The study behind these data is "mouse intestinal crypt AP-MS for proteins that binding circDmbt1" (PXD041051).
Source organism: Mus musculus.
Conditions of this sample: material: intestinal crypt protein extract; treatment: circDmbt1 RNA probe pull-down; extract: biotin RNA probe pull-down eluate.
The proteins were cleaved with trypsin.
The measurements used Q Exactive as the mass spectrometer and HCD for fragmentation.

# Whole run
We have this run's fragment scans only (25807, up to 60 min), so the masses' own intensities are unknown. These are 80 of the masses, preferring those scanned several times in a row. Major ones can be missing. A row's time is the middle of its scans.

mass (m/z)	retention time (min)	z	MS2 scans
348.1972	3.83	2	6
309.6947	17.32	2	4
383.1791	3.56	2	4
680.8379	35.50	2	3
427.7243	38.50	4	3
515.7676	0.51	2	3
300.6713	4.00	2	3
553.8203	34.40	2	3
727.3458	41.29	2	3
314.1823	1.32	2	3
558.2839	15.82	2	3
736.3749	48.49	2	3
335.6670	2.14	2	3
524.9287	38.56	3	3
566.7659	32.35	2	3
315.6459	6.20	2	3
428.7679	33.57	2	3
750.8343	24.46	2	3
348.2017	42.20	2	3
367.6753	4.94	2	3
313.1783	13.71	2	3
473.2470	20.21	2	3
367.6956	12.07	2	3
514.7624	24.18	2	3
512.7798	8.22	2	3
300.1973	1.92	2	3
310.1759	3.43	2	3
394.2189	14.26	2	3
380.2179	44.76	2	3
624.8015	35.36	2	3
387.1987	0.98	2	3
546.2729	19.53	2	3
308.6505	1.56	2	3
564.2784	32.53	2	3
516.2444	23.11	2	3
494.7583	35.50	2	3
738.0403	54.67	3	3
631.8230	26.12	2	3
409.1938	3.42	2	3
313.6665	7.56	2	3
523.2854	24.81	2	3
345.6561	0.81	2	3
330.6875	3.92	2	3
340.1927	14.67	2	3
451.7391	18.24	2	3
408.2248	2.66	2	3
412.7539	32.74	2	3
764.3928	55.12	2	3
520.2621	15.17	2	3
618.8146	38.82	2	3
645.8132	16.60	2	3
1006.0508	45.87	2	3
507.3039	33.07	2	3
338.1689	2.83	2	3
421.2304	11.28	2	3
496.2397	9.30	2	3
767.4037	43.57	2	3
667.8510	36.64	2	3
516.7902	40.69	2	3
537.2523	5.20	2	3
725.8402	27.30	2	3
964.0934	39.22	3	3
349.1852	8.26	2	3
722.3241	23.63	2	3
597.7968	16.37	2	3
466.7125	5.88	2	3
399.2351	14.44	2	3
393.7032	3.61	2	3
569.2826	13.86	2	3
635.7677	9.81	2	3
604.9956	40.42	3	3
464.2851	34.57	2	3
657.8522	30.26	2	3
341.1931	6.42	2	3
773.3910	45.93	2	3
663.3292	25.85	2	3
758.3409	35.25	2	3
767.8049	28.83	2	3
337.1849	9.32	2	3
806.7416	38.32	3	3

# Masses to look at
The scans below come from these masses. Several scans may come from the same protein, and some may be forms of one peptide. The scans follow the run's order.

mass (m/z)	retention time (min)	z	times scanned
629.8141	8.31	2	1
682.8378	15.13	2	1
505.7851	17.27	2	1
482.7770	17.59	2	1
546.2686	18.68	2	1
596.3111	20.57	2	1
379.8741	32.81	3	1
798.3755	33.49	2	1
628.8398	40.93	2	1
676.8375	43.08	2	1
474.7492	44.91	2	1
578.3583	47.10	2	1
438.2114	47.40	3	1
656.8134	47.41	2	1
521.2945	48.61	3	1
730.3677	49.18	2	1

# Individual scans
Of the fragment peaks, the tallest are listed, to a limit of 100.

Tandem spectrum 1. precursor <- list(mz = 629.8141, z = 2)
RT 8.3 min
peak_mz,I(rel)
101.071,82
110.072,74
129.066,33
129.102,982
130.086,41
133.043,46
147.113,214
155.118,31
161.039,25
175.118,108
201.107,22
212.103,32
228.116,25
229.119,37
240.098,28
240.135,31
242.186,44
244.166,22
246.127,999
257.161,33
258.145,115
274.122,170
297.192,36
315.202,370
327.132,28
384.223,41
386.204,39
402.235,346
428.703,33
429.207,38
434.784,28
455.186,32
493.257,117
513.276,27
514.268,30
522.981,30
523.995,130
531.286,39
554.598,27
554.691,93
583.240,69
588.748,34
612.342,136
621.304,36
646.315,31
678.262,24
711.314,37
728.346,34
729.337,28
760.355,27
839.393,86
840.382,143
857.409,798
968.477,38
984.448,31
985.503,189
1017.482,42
Ions assigned: 101.071 is immonium Q, 129.102 is y1-18, 130.086 is y1-17, 133.043 is a1, 147.113 is y1, 212.103 is PN internal, 242.186 is IK internal, 246.127 is a2, 257.161 is y2-18, 258.145 is y2-17, 274.122 is b2, 327.132 is PND internal, 386.204 is y3-17, 428.703 is b7^2+, 429.207 is y7^2+, 455.186 is PNDQ internal, 493.257 is y8^2+, 513.276 is y4-18, 514.268 is y4-17, 531.286 is y4, 621.304 is parent-17^2+, 646.315 is y5, 711.314 is b6-17, 728.346 is b6, 760.355 is y6, 839.393 is y7-18, 840.382 is y7-17, 857.409 is y7, 968.477 is y8-17, 984.448 is b8, 985.503 is y8
Candidates: {"C[+57.0215]IKPNDQQQK": "99%"}
Protein: Unconventional myosin-Ia (Myo1a, O88329)

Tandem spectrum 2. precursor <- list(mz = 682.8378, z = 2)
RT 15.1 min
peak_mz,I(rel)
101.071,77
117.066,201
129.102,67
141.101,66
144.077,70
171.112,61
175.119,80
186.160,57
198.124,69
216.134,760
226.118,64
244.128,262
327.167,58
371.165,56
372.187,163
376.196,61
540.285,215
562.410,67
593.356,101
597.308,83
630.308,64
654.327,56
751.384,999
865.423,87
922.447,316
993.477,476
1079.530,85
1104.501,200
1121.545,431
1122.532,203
Ions assigned: 101.071 is immonium Q, 117.066 is a1, 175.119 is y1, 216.134 is a2, 226.118 is b2-18, 244.128 is b2, 371.165 is QAGN internal, 372.187 is b3, 376.196 is y9^2+, 540.285 is y6, 597.308 is y7, 654.327 is y8, 751.384 is y9, 865.423 is y10, 922.447 is b10, 993.477 is y12, 1104.501 is y13-17, 1121.545 is y13
Candidates: {"[+57.0215]-SVQAGNPGGPGPGGR": "65%"}
Protein: Far upstream element-binding protein 1 (Fubp1, Q91WJ8), if the peptide is right

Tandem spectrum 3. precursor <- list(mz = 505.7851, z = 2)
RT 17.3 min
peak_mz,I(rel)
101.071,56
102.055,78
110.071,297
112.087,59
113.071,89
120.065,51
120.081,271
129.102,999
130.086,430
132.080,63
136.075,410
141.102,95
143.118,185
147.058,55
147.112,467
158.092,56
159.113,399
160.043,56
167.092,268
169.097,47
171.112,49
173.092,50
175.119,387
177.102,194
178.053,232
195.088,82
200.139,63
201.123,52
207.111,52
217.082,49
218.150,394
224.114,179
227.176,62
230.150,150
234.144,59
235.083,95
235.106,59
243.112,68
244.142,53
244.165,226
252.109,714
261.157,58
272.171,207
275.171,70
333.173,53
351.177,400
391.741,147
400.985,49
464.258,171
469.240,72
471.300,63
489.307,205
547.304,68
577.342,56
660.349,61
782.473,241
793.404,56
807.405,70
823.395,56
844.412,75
Ions assigned: 110.071 is immonium H, 129.102 is y1-18, 130.086 is y1-17, 147.112 is y1, 200.139 is y2-18, 201.123 is y2-17, 218.150 is y2, 224.114 is a2, 252.109 is b2, 333.173 is y3, 351.177 is b3, 464.258 is b4, 547.304 is y5, 577.342 is b5
Candidates: {"[+57.0215]-GHVILTDAK": "40%", "GH[+57.0215]VILTDAK": "35%"}
Positional isomers that this scan does not fully resolve.
Protein: Unconventional myosin-Ia (Myo1a, O88329), if the peptide is right

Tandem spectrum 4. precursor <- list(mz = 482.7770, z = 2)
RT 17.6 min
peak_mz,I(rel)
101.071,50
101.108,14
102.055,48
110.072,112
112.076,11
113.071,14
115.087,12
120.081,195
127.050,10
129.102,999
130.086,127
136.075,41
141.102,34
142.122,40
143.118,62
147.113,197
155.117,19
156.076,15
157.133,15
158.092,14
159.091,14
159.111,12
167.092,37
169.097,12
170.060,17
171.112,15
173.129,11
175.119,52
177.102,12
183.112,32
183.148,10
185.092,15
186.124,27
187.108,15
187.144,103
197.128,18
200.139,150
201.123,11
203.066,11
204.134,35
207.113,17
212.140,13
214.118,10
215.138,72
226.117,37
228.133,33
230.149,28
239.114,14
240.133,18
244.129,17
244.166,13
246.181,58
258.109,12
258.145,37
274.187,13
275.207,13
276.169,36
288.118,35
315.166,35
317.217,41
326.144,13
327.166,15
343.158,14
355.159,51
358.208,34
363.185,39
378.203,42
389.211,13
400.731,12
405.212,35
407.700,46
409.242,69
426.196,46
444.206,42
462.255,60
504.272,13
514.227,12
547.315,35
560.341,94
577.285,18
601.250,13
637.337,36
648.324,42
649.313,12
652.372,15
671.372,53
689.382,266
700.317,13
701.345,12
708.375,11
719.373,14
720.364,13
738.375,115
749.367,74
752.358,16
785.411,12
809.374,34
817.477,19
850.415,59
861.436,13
Ions assigned: 101.108 is immonium K, 102.055 is immonium E, 120.081 is immonium F, 129.102 is y1-18, 130.086 is y1-17, 147.113 is y1, 226.117 is GSV-18 internal, 240.133 is SVA-18 internal, 244.129 is GSV internal, 246.181 is y2, 258.145 is SVA internal, 276.169 is b2, 315.166 is KEG internal, 317.217 is y3, 400.731 is y8-17^2+, 405.212 is b3, 409.242 is y8^2+, 560.341 is y6, 671.372 is y7-18, 689.382 is y7, 719.373 is b7, 817.477 is y8
Candidates: {"FKEGSVAVK": "99%"}
Protein: Unconventional myosin-Ia (Myo1a, O88329)

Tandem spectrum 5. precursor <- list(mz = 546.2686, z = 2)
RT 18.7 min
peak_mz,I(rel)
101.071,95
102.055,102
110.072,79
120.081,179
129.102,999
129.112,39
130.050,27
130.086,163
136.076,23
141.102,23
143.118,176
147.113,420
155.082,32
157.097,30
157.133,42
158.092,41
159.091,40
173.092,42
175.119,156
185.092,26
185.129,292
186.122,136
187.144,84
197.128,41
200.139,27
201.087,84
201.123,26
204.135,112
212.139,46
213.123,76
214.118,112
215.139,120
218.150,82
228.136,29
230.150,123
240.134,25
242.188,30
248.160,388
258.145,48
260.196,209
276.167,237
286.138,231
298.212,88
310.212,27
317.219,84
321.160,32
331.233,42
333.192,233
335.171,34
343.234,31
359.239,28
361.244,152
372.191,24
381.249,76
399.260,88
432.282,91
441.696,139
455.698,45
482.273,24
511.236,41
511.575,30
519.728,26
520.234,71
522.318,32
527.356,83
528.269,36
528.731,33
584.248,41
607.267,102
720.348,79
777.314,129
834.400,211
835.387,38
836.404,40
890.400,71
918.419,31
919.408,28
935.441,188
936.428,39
Ions assigned: 102.055 is immonium E, 129.102 is a1, 129.112 is immonium R, 157.097 is b1, 158.092 is y1-17, 175.119 is y1, 230.150 is a2, 240.134 is b2-18, 258.145 is b2, 276.167 is y2, 372.191 is b3, 520.234 is y4, 607.267 is y5, 720.348 is y6, 834.400 is y7, 918.419 is y8-17, 935.441 is y8
Candidates: {"[+57.0215]-VTNLSEDTR": "85%"}
Protein: Eukaryotic translation initiation factor 3 subunit G (Eif3g, Q9Z1D1)

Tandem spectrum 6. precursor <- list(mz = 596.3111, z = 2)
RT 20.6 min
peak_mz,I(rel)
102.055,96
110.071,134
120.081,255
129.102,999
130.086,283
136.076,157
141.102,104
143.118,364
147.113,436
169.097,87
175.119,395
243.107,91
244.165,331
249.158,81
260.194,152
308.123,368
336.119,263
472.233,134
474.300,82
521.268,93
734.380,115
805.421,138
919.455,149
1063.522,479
Ions assigned: 102.055 is immonium E, 169.097 is b2-17, 175.119 is y1, 474.300 is y4, 734.380 is y6, 805.421 is y7, 919.455 is y8, 1063.522 is y10
Candidates: {"KGSNAMEVTVR": "99%"}
Protein: Unconventional myosin-Ia (Myo1a, O88329)

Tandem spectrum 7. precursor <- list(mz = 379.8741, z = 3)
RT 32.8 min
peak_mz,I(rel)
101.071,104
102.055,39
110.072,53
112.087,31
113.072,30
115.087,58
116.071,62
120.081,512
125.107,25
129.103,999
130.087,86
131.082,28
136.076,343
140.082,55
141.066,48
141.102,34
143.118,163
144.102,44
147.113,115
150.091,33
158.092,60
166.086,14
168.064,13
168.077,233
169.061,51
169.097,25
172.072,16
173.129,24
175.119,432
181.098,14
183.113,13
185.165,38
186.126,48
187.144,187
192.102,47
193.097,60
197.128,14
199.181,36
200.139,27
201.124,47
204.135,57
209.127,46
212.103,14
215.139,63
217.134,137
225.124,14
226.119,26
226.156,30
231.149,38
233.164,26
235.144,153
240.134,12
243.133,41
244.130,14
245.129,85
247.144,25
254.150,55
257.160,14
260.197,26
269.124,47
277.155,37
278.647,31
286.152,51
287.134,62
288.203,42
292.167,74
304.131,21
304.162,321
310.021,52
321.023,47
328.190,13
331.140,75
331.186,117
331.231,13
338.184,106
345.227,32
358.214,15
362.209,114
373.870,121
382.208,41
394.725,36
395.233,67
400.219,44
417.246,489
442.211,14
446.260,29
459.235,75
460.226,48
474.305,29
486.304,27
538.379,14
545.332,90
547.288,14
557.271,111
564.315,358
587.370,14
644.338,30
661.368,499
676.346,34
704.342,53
Ions assigned: 101.071 is a1, 102.055 is immonium E, 112.087 is immonium R-17, 120.081 is immonium F, 136.076 is immonium Y, 158.092 is a2, 168.077 is b2-18, 169.061 is b2-17, 175.119 is y1, 209.127 is y3^2+, 215.139 is LE-28 internal, 217.134 is PF-28 internal, 225.124 is LE-18 internal, 226.156 is KP internal, 243.133 is LE internal, 245.129 is PF internal, 278.647 is b5-18^2+, 286.152 is y2-18, 287.134 is y2-17, 292.167 is YK internal, 304.162 is y2, 331.140 is b3-18, 331.186 is y5^2+, 358.214 is PFL internal, 373.870 is parent-18^3+, 395.233 is y6^2+, 400.219 is y3-17, 417.246 is y3, 459.235 is b4-18, 547.288 is y4-17, 557.271 is b5-17, 564.315 is y4, 644.338 is y5-17, 661.368 is y5, 704.342 is b6-17
Candidates: {"QGYKPFLER": "99%"}
Protein: Unconventional myosin-Ia (Myo1a, O88329)

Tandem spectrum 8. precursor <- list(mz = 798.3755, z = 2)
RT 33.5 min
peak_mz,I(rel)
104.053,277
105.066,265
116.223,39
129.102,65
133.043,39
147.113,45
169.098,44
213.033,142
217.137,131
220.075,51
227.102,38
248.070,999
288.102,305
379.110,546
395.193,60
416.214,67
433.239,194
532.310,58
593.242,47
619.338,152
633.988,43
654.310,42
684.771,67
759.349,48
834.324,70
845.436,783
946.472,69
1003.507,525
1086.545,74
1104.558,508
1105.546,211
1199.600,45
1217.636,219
Ions assigned: 104.053 is immonium M, 129.102 is y1-18, 133.043 is immonium C(cam), 147.113 is y1, 220.075 is a2, 227.102 is PE internal, 248.070 is b2, 379.110 is b3, 416.214 is y4-17, 433.239 is y4, 532.310 is y5, 593.242 is b5, 619.338 is y6, 845.436 is y8, 946.472 is y9, 1003.507 is y10, 1086.545 is y11-18, 1104.558 is y11, 1217.636 is y12
Candidates: {"SC[+57.0215]MLTGTPESVQSAK": "99%"}
Protein: Far upstream element-binding protein 1 (Fubp1, Q91WJ8)

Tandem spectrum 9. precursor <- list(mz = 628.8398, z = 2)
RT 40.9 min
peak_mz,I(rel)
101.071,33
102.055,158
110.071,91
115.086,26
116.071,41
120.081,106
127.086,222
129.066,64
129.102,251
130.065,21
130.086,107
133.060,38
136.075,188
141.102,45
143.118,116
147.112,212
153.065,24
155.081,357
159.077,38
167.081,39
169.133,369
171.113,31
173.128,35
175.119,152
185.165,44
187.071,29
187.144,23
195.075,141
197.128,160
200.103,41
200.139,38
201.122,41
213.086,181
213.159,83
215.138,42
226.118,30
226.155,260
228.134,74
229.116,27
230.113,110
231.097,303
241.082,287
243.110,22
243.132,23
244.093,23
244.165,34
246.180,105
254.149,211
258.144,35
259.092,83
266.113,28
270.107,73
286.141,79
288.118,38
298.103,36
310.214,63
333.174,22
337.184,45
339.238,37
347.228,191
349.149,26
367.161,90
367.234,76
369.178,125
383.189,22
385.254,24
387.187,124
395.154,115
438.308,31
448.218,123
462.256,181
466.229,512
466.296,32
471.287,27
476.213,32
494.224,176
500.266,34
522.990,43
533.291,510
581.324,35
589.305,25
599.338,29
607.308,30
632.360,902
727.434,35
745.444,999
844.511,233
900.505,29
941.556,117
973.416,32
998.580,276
Ions assigned: 102.055 is a1, 127.086 is GP-28 internal, 129.102 is y1-18, 130.086 is y1-17, 143.118 is VA-28 internal, 147.112 is y1, 155.081 is GP internal, 159.077 is EG-28 internal, 169.133 is PV-28 internal, 171.113 is VA internal, 173.128 is TV-28 internal, 185.165 is VL-28 internal, 187.071 is EG internal, 197.128 is PV internal, 201.122 is TV internal, 213.159 is VL internal, 231.097 is a2, 241.082 is b2-18, 246.180 is y2, 254.149 is GPV internal, 259.092 is b2, 286.141 is VAD internal, 288.118 is a3, 298.103 is b3-18, 310.214 is PVL internal, 347.228 is y3, 367.234 is GPVL internal, 383.189 is EGPV internal, 387.187 is VADT internal, 395.154 is b4-18, 462.256 is y4, 471.287 is y9^2+, 494.224 is b5-18, 533.291 is y5, 607.308 is b6-18, 632.360 is y6, 727.434 is y7-18, 745.444 is y7, 844.511 is y8, 941.556 is y9, 998.580 is y10
Candidates: {"EEGPVLVADTVK": "99%"}
Protein: Unconventional myosin-Ia (Myo1a, O88329)

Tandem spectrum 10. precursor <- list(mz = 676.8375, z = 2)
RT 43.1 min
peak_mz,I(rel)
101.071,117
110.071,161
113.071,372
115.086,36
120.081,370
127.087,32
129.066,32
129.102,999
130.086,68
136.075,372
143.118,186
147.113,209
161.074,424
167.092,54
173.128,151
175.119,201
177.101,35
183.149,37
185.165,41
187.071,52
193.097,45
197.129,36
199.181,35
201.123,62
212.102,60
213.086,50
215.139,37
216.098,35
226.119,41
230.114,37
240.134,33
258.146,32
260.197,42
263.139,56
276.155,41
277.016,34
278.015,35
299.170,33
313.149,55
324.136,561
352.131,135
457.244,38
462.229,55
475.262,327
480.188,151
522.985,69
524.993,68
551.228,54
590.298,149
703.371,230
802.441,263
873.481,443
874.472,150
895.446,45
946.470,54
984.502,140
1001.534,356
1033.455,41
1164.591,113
Ions assigned: 101.071 is immonium Q, 136.075 is immonium Y, 161.074 is a1, 175.119 is y1, 187.071 is DA internal, 212.102 is TQ-18 internal, 230.114 is TQ internal, 299.170 is QAV internal, 324.136 is a2, 352.131 is b2, 457.244 is y4-18, 475.262 is y4, 480.188 is b3, 551.228 is b4, 703.371 is y6, 802.441 is y7, 873.481 is y8, 984.502 is y9-17, 1001.534 is y9, 1033.455 is b9-17, 1164.591 is y10
Candidates: {"[+57.0215]-MYQAVLDATQR": "80%", "M[+57.0215]YQAVLDATQR": "10%"}
Positional isomers that this scan does not fully resolve.
Protein: Unconventional myosin-Ia (Myo1a, O88329)

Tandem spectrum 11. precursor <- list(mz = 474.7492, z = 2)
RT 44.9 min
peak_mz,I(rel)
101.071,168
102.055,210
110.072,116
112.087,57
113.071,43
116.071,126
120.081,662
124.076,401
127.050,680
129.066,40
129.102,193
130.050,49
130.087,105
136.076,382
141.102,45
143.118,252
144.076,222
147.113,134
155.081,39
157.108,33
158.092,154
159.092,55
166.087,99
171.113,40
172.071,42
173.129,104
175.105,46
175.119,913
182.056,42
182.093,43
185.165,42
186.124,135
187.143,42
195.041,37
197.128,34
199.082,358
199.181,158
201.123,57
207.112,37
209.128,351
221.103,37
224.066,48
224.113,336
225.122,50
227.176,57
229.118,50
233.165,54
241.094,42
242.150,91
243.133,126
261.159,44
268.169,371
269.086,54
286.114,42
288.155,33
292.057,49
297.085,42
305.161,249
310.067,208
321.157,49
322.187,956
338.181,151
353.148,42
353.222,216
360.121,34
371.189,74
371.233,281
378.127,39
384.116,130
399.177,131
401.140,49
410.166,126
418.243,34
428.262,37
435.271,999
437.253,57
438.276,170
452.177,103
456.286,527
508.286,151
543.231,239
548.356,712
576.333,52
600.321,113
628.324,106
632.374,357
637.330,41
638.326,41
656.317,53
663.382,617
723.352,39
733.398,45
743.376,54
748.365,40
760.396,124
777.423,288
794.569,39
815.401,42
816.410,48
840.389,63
Ions assigned: 112.087 is immonium R-17, 120.081 is immonium F, 144.076 is a1, 157.108 is y1-18, 158.092 is y1-17, 172.071 is b1, 175.119 is y1, 269.086 is b2-17, 286.114 is b2, 305.161 is y2-17, 322.187 is y2, 384.116 is b3-17, 401.140 is b3, 418.243 is y3-17, 435.271 is y3, 548.356 is y4, 663.382 is y5, 760.396 is y6-17, 777.423 is y6
Candidates: {"[+57.0215]-NNDLLFR": "90%"}
Protein: Unconventional myosin-Ia (Myo1a, O88329) (or a close relative)

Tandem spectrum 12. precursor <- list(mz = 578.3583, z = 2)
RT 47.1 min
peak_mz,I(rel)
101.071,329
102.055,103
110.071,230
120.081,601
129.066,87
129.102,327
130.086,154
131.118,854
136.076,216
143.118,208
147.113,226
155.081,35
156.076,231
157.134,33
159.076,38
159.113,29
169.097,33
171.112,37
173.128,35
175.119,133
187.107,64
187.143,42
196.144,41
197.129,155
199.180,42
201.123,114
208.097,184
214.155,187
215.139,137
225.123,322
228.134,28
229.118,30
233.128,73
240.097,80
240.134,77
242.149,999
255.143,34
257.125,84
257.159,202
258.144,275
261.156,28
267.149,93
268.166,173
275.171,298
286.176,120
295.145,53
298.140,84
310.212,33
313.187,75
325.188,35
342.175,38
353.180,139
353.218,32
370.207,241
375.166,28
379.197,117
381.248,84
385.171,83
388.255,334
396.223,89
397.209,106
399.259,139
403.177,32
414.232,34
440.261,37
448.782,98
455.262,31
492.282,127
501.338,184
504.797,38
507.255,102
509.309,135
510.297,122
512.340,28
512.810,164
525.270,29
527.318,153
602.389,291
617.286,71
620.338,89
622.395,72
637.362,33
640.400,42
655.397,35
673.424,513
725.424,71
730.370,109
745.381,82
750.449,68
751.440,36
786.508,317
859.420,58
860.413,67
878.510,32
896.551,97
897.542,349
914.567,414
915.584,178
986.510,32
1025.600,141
Ions assigned: 101.071 is immonium Q, 129.102 is y1-18, 130.086 is y1-17, 147.113 is y1, 187.143 is TL-28 internal, 197.129 is TL-18 internal, 214.155 is a2, 215.139 is TL internal, 225.123 is b2-17, 242.149 is b2, 257.125 is QQ internal, 257.159 is y2-18, 258.144 is y2-17, 268.166 is LAT-18 internal, 275.171 is y2, 286.176 is LAT internal, 313.187 is QLA internal, 353.180 is b3-17, 370.207 is b3, 388.255 is y3, 399.259 is LATL internal, 414.232 is QLAT internal, 448.782 is y8-18^2+, 501.338 is y4, 512.810 is y9-18^2+, 602.389 is y5, 637.362 is b6-18, 673.424 is y6, 750.449 is b7-18, 751.440 is b7-17, 786.508 is y7, 896.551 is y8-18, 897.542 is y8-17, 914.567 is y8, 1025.600 is y9-17
Candidates: {"LQQLATLIQK": "99%"}
Protein: Unconventional myosin-Ia (Myo1a, O88329)

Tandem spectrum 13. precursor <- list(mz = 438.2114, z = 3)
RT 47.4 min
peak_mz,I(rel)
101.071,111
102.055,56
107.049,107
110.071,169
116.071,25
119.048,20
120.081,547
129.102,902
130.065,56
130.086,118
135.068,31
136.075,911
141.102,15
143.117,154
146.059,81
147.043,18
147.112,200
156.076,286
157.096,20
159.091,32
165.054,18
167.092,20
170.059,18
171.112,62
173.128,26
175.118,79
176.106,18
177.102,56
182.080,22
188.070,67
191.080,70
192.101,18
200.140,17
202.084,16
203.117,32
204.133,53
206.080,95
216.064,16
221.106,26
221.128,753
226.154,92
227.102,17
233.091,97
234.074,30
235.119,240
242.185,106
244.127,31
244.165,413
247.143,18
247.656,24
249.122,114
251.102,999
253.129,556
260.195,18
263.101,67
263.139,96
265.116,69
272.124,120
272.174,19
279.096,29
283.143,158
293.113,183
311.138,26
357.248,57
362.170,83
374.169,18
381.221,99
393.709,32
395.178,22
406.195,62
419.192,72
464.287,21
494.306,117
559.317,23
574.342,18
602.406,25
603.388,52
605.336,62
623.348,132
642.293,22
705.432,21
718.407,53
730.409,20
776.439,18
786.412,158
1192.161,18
Ions assigned: 102.055 is immonium E, 110.071 is immonium H, 120.081 is immonium F, 136.075 is immonium Y, 156.076 is y1, 221.128 is TF-28 internal, 226.154 is KP internal, 235.119 is y2-18, 242.185 is LK internal, 247.656 is y4^2+, 249.122 is TF internal, 251.102 is a2, 253.129 is y2, 265.116 is YT internal, 279.096 is b2, 283.143 is FY-28 internal, 293.113 is YE internal, 311.138 is FY internal, 381.221 is y3, 393.709 is y6^2+, 406.195 is YEL internal, 494.306 is y4, 605.336 is y5-18, 623.348 is y5, 786.412 is y6
Candidates: {"DYTFYELKPH": "99%"}
Protein: Unconventional myosin-Ia (Myo1a, O88329)

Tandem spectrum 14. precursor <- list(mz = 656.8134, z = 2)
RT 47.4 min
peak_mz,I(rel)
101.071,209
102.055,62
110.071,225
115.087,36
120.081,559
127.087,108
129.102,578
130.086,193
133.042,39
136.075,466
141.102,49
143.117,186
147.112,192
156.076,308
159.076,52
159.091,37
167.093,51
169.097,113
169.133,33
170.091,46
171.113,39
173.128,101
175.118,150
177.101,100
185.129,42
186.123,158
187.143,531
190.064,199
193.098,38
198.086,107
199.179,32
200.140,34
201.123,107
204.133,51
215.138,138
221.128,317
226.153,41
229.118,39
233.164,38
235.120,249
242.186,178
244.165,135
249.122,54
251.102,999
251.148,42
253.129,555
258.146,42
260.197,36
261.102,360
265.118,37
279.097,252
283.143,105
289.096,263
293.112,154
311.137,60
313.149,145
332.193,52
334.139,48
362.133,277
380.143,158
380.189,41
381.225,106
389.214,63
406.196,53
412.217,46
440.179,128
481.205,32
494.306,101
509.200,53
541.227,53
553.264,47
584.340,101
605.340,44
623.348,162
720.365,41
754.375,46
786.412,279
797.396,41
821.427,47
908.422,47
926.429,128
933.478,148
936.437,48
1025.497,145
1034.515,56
The same neutral mass as scan 13, in a different charge state and at about the same time. Shared peaks include scan 13's b2, y1, y2, y3, y4, y5 and y6.
Ions assigned: 102.055 is immonium E, 110.071 is immonium H, 120.081 is immonium F, 136.075 is immonium Y, 156.076 is y1, 235.120 is y2-18, 251.102 is a2, 253.129 is y2, 279.097 is b2, 362.133 is b3-18, 380.143 is b3, 381.225 is y3, 406.196 is YEL internal, 440.179 is FYE internal, 494.306 is y4, 509.200 is b4-18, 541.227 is TFYE internal, 553.264 is FYEL internal, 605.340 is y5-18, 623.348 is y5, 786.412 is y6, 933.478 is y7
Candidates: {"DYTFYELKPH": "99%"}
Protein: Unconventional myosin-Ia (Myo1a, O88329)

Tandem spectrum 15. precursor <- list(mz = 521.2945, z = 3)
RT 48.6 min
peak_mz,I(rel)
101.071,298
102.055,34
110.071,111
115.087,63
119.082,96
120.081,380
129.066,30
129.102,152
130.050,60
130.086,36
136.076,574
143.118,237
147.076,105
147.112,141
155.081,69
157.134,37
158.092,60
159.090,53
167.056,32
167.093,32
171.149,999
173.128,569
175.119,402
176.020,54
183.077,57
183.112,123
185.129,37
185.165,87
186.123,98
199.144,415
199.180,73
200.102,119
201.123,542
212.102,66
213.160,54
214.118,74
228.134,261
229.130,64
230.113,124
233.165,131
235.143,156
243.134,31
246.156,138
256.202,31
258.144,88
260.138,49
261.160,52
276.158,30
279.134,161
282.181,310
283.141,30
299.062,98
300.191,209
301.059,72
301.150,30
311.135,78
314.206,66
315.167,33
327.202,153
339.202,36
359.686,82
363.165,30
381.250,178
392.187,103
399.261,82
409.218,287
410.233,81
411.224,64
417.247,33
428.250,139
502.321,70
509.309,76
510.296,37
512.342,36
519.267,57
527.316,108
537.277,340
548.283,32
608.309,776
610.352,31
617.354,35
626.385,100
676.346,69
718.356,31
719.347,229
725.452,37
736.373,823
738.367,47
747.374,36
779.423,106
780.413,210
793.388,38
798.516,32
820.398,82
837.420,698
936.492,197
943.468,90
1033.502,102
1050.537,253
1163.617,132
Ions assigned: 101.071 is immonium Q, 136.076 is immonium Y, 158.092 is y1-17, 171.149 is a2, 173.128 is VT-28 internal, 175.119 is y1, 183.112 is VT-18 internal, 185.165 is VL-28 internal, 186.123 is NV-28 internal, 199.144 is b2, 200.102 is QA internal, 201.123 is VT internal, 212.102 is TQ-18 internal, 213.160 is VL internal, 214.118 is NV internal, 228.134 is LN internal, 229.130 is y2-17, 230.113 is TQ internal, 246.156 is y2, 282.181 is b3-18, 283.141 is TQA-18 internal, 300.191 is b3, 301.150 is TQA internal, 314.206 is TVL internal, 315.167 is NVT internal, 327.202 is VLN internal, 363.165 is AQY internal, 381.250 is b4-18, 392.187 is y3-17, 399.261 is b4, 409.218 is y3, 428.250 is TVLN internal, 512.342 is b5, 519.267 is y4-18, 537.277 is y4, 608.309 is y5, 626.385 is b6, 719.347 is y6-17, 725.452 is b7, 736.373 is y6, 820.398 is y7-17, 837.420 is y7, 936.492 is y8, 1033.502 is y9-17, 1050.537 is y9, 1163.617 is y10
Candidates: {"VVTVLNVTQAQYAR": "99%"}
Protein: Unconventional myosin-Ia (Myo1a, O88329)

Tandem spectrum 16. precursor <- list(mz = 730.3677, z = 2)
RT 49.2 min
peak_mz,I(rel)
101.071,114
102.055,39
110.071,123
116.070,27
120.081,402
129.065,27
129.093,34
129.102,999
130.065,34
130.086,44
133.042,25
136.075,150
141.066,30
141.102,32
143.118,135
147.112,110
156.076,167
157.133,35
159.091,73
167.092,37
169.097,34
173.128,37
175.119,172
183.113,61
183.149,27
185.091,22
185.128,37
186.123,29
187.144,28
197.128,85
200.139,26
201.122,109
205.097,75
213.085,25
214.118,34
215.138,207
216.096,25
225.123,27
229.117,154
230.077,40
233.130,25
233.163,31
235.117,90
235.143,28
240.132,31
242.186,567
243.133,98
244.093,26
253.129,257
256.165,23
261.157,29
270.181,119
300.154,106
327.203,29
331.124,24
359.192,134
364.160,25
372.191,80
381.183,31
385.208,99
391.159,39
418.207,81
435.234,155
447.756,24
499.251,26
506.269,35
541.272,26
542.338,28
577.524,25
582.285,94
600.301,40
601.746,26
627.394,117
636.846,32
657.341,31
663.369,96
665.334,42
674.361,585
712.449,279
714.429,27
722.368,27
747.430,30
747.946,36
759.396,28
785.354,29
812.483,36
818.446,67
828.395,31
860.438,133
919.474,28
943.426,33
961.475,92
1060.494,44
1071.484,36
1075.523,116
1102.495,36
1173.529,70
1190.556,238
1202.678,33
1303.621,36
Ions assigned: 129.102 is a1, 136.075 is immonium Y, 141.102 is PA-28 internal, 159.091 is immonium W, 169.097 is PA internal, 175.119 is y1, 201.122 is LD-28 internal, 216.096 is NT internal, 229.117 is LD internal, 230.077 is DN internal, 240.132 is PAA internal, 242.186 is a2, 270.181 is b2, 331.124 is DNT internal, 385.208 is b3, 418.207 is y3-17, 435.234 is y3, 499.251 is b4, 506.269 is y4, 582.285 is b5-18, 600.301 is b5, 657.341 is y6-17, 674.361 is y6, 860.438 is y7, 961.475 is y8, 1075.523 is y9, 1173.529 is y10-17, 1190.556 is y10
Candidates: {"[+57.0215]-VLDNTWPAAPYR": "70%"}
Protein: Unconventional myosin-Ia (Myo1a, O88329), if the peptide is right

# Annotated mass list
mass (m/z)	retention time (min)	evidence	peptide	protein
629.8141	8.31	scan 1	C[+57.0215]IKPNDQQQK	Myo1a
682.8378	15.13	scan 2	[+57.0215]-SVQAGNPGGPGPGGR (uncertain)	Fubp1, if the peptide is right
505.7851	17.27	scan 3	[+57.0215]-GHVILTDAK (only a guess)	Myo1a, if the peptide is right
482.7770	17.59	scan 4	FKEGSVAVK	Myo1a
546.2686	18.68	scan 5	[+57.0215]-VTNLSEDTR	Eif3g
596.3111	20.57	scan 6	KGSNAMEVTVR	Myo1a
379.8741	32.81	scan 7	QGYKPFLER	Myo1a
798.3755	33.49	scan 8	SC[+57.0215]MLTGTPESVQSAK	Fubp1
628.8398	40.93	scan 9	EEGPVLVADTVK	Myo1a
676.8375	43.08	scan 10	[+57.0215]-MYQAVLDATQR (site uncertain)	Myo1a
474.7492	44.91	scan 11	[+57.0215]-NNDLLFR	Myo1a (or a close relative)
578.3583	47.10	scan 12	LQQLATLIQK	Myo1a
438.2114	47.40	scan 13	DYTFYELKPH	Myo1a
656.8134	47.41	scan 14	DYTFYELKPH	Myo1a
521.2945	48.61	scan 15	VVTVLNVTQAQYAR	Myo1a
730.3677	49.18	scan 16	[+57.0215]-VLDNTWPAAPYR (uncertain)	Myo1a, if the peptide is right

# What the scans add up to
- Scans 1, 4, 6, 7, 9, 10, 11, 12, 13, 14 and 15: 10 peptides of Unconventional myosin-Ia (Myo1a, O88329). These scans cover residues 67-76, 329-342, 523-529, 588-597, 629-637, 697-706, 889-900, 983-993, 1007-1015 and 1033-1043 of its 1043 residues. 1 of the peptides could also come from a close relative. Scans 3 and 16 may belong here too.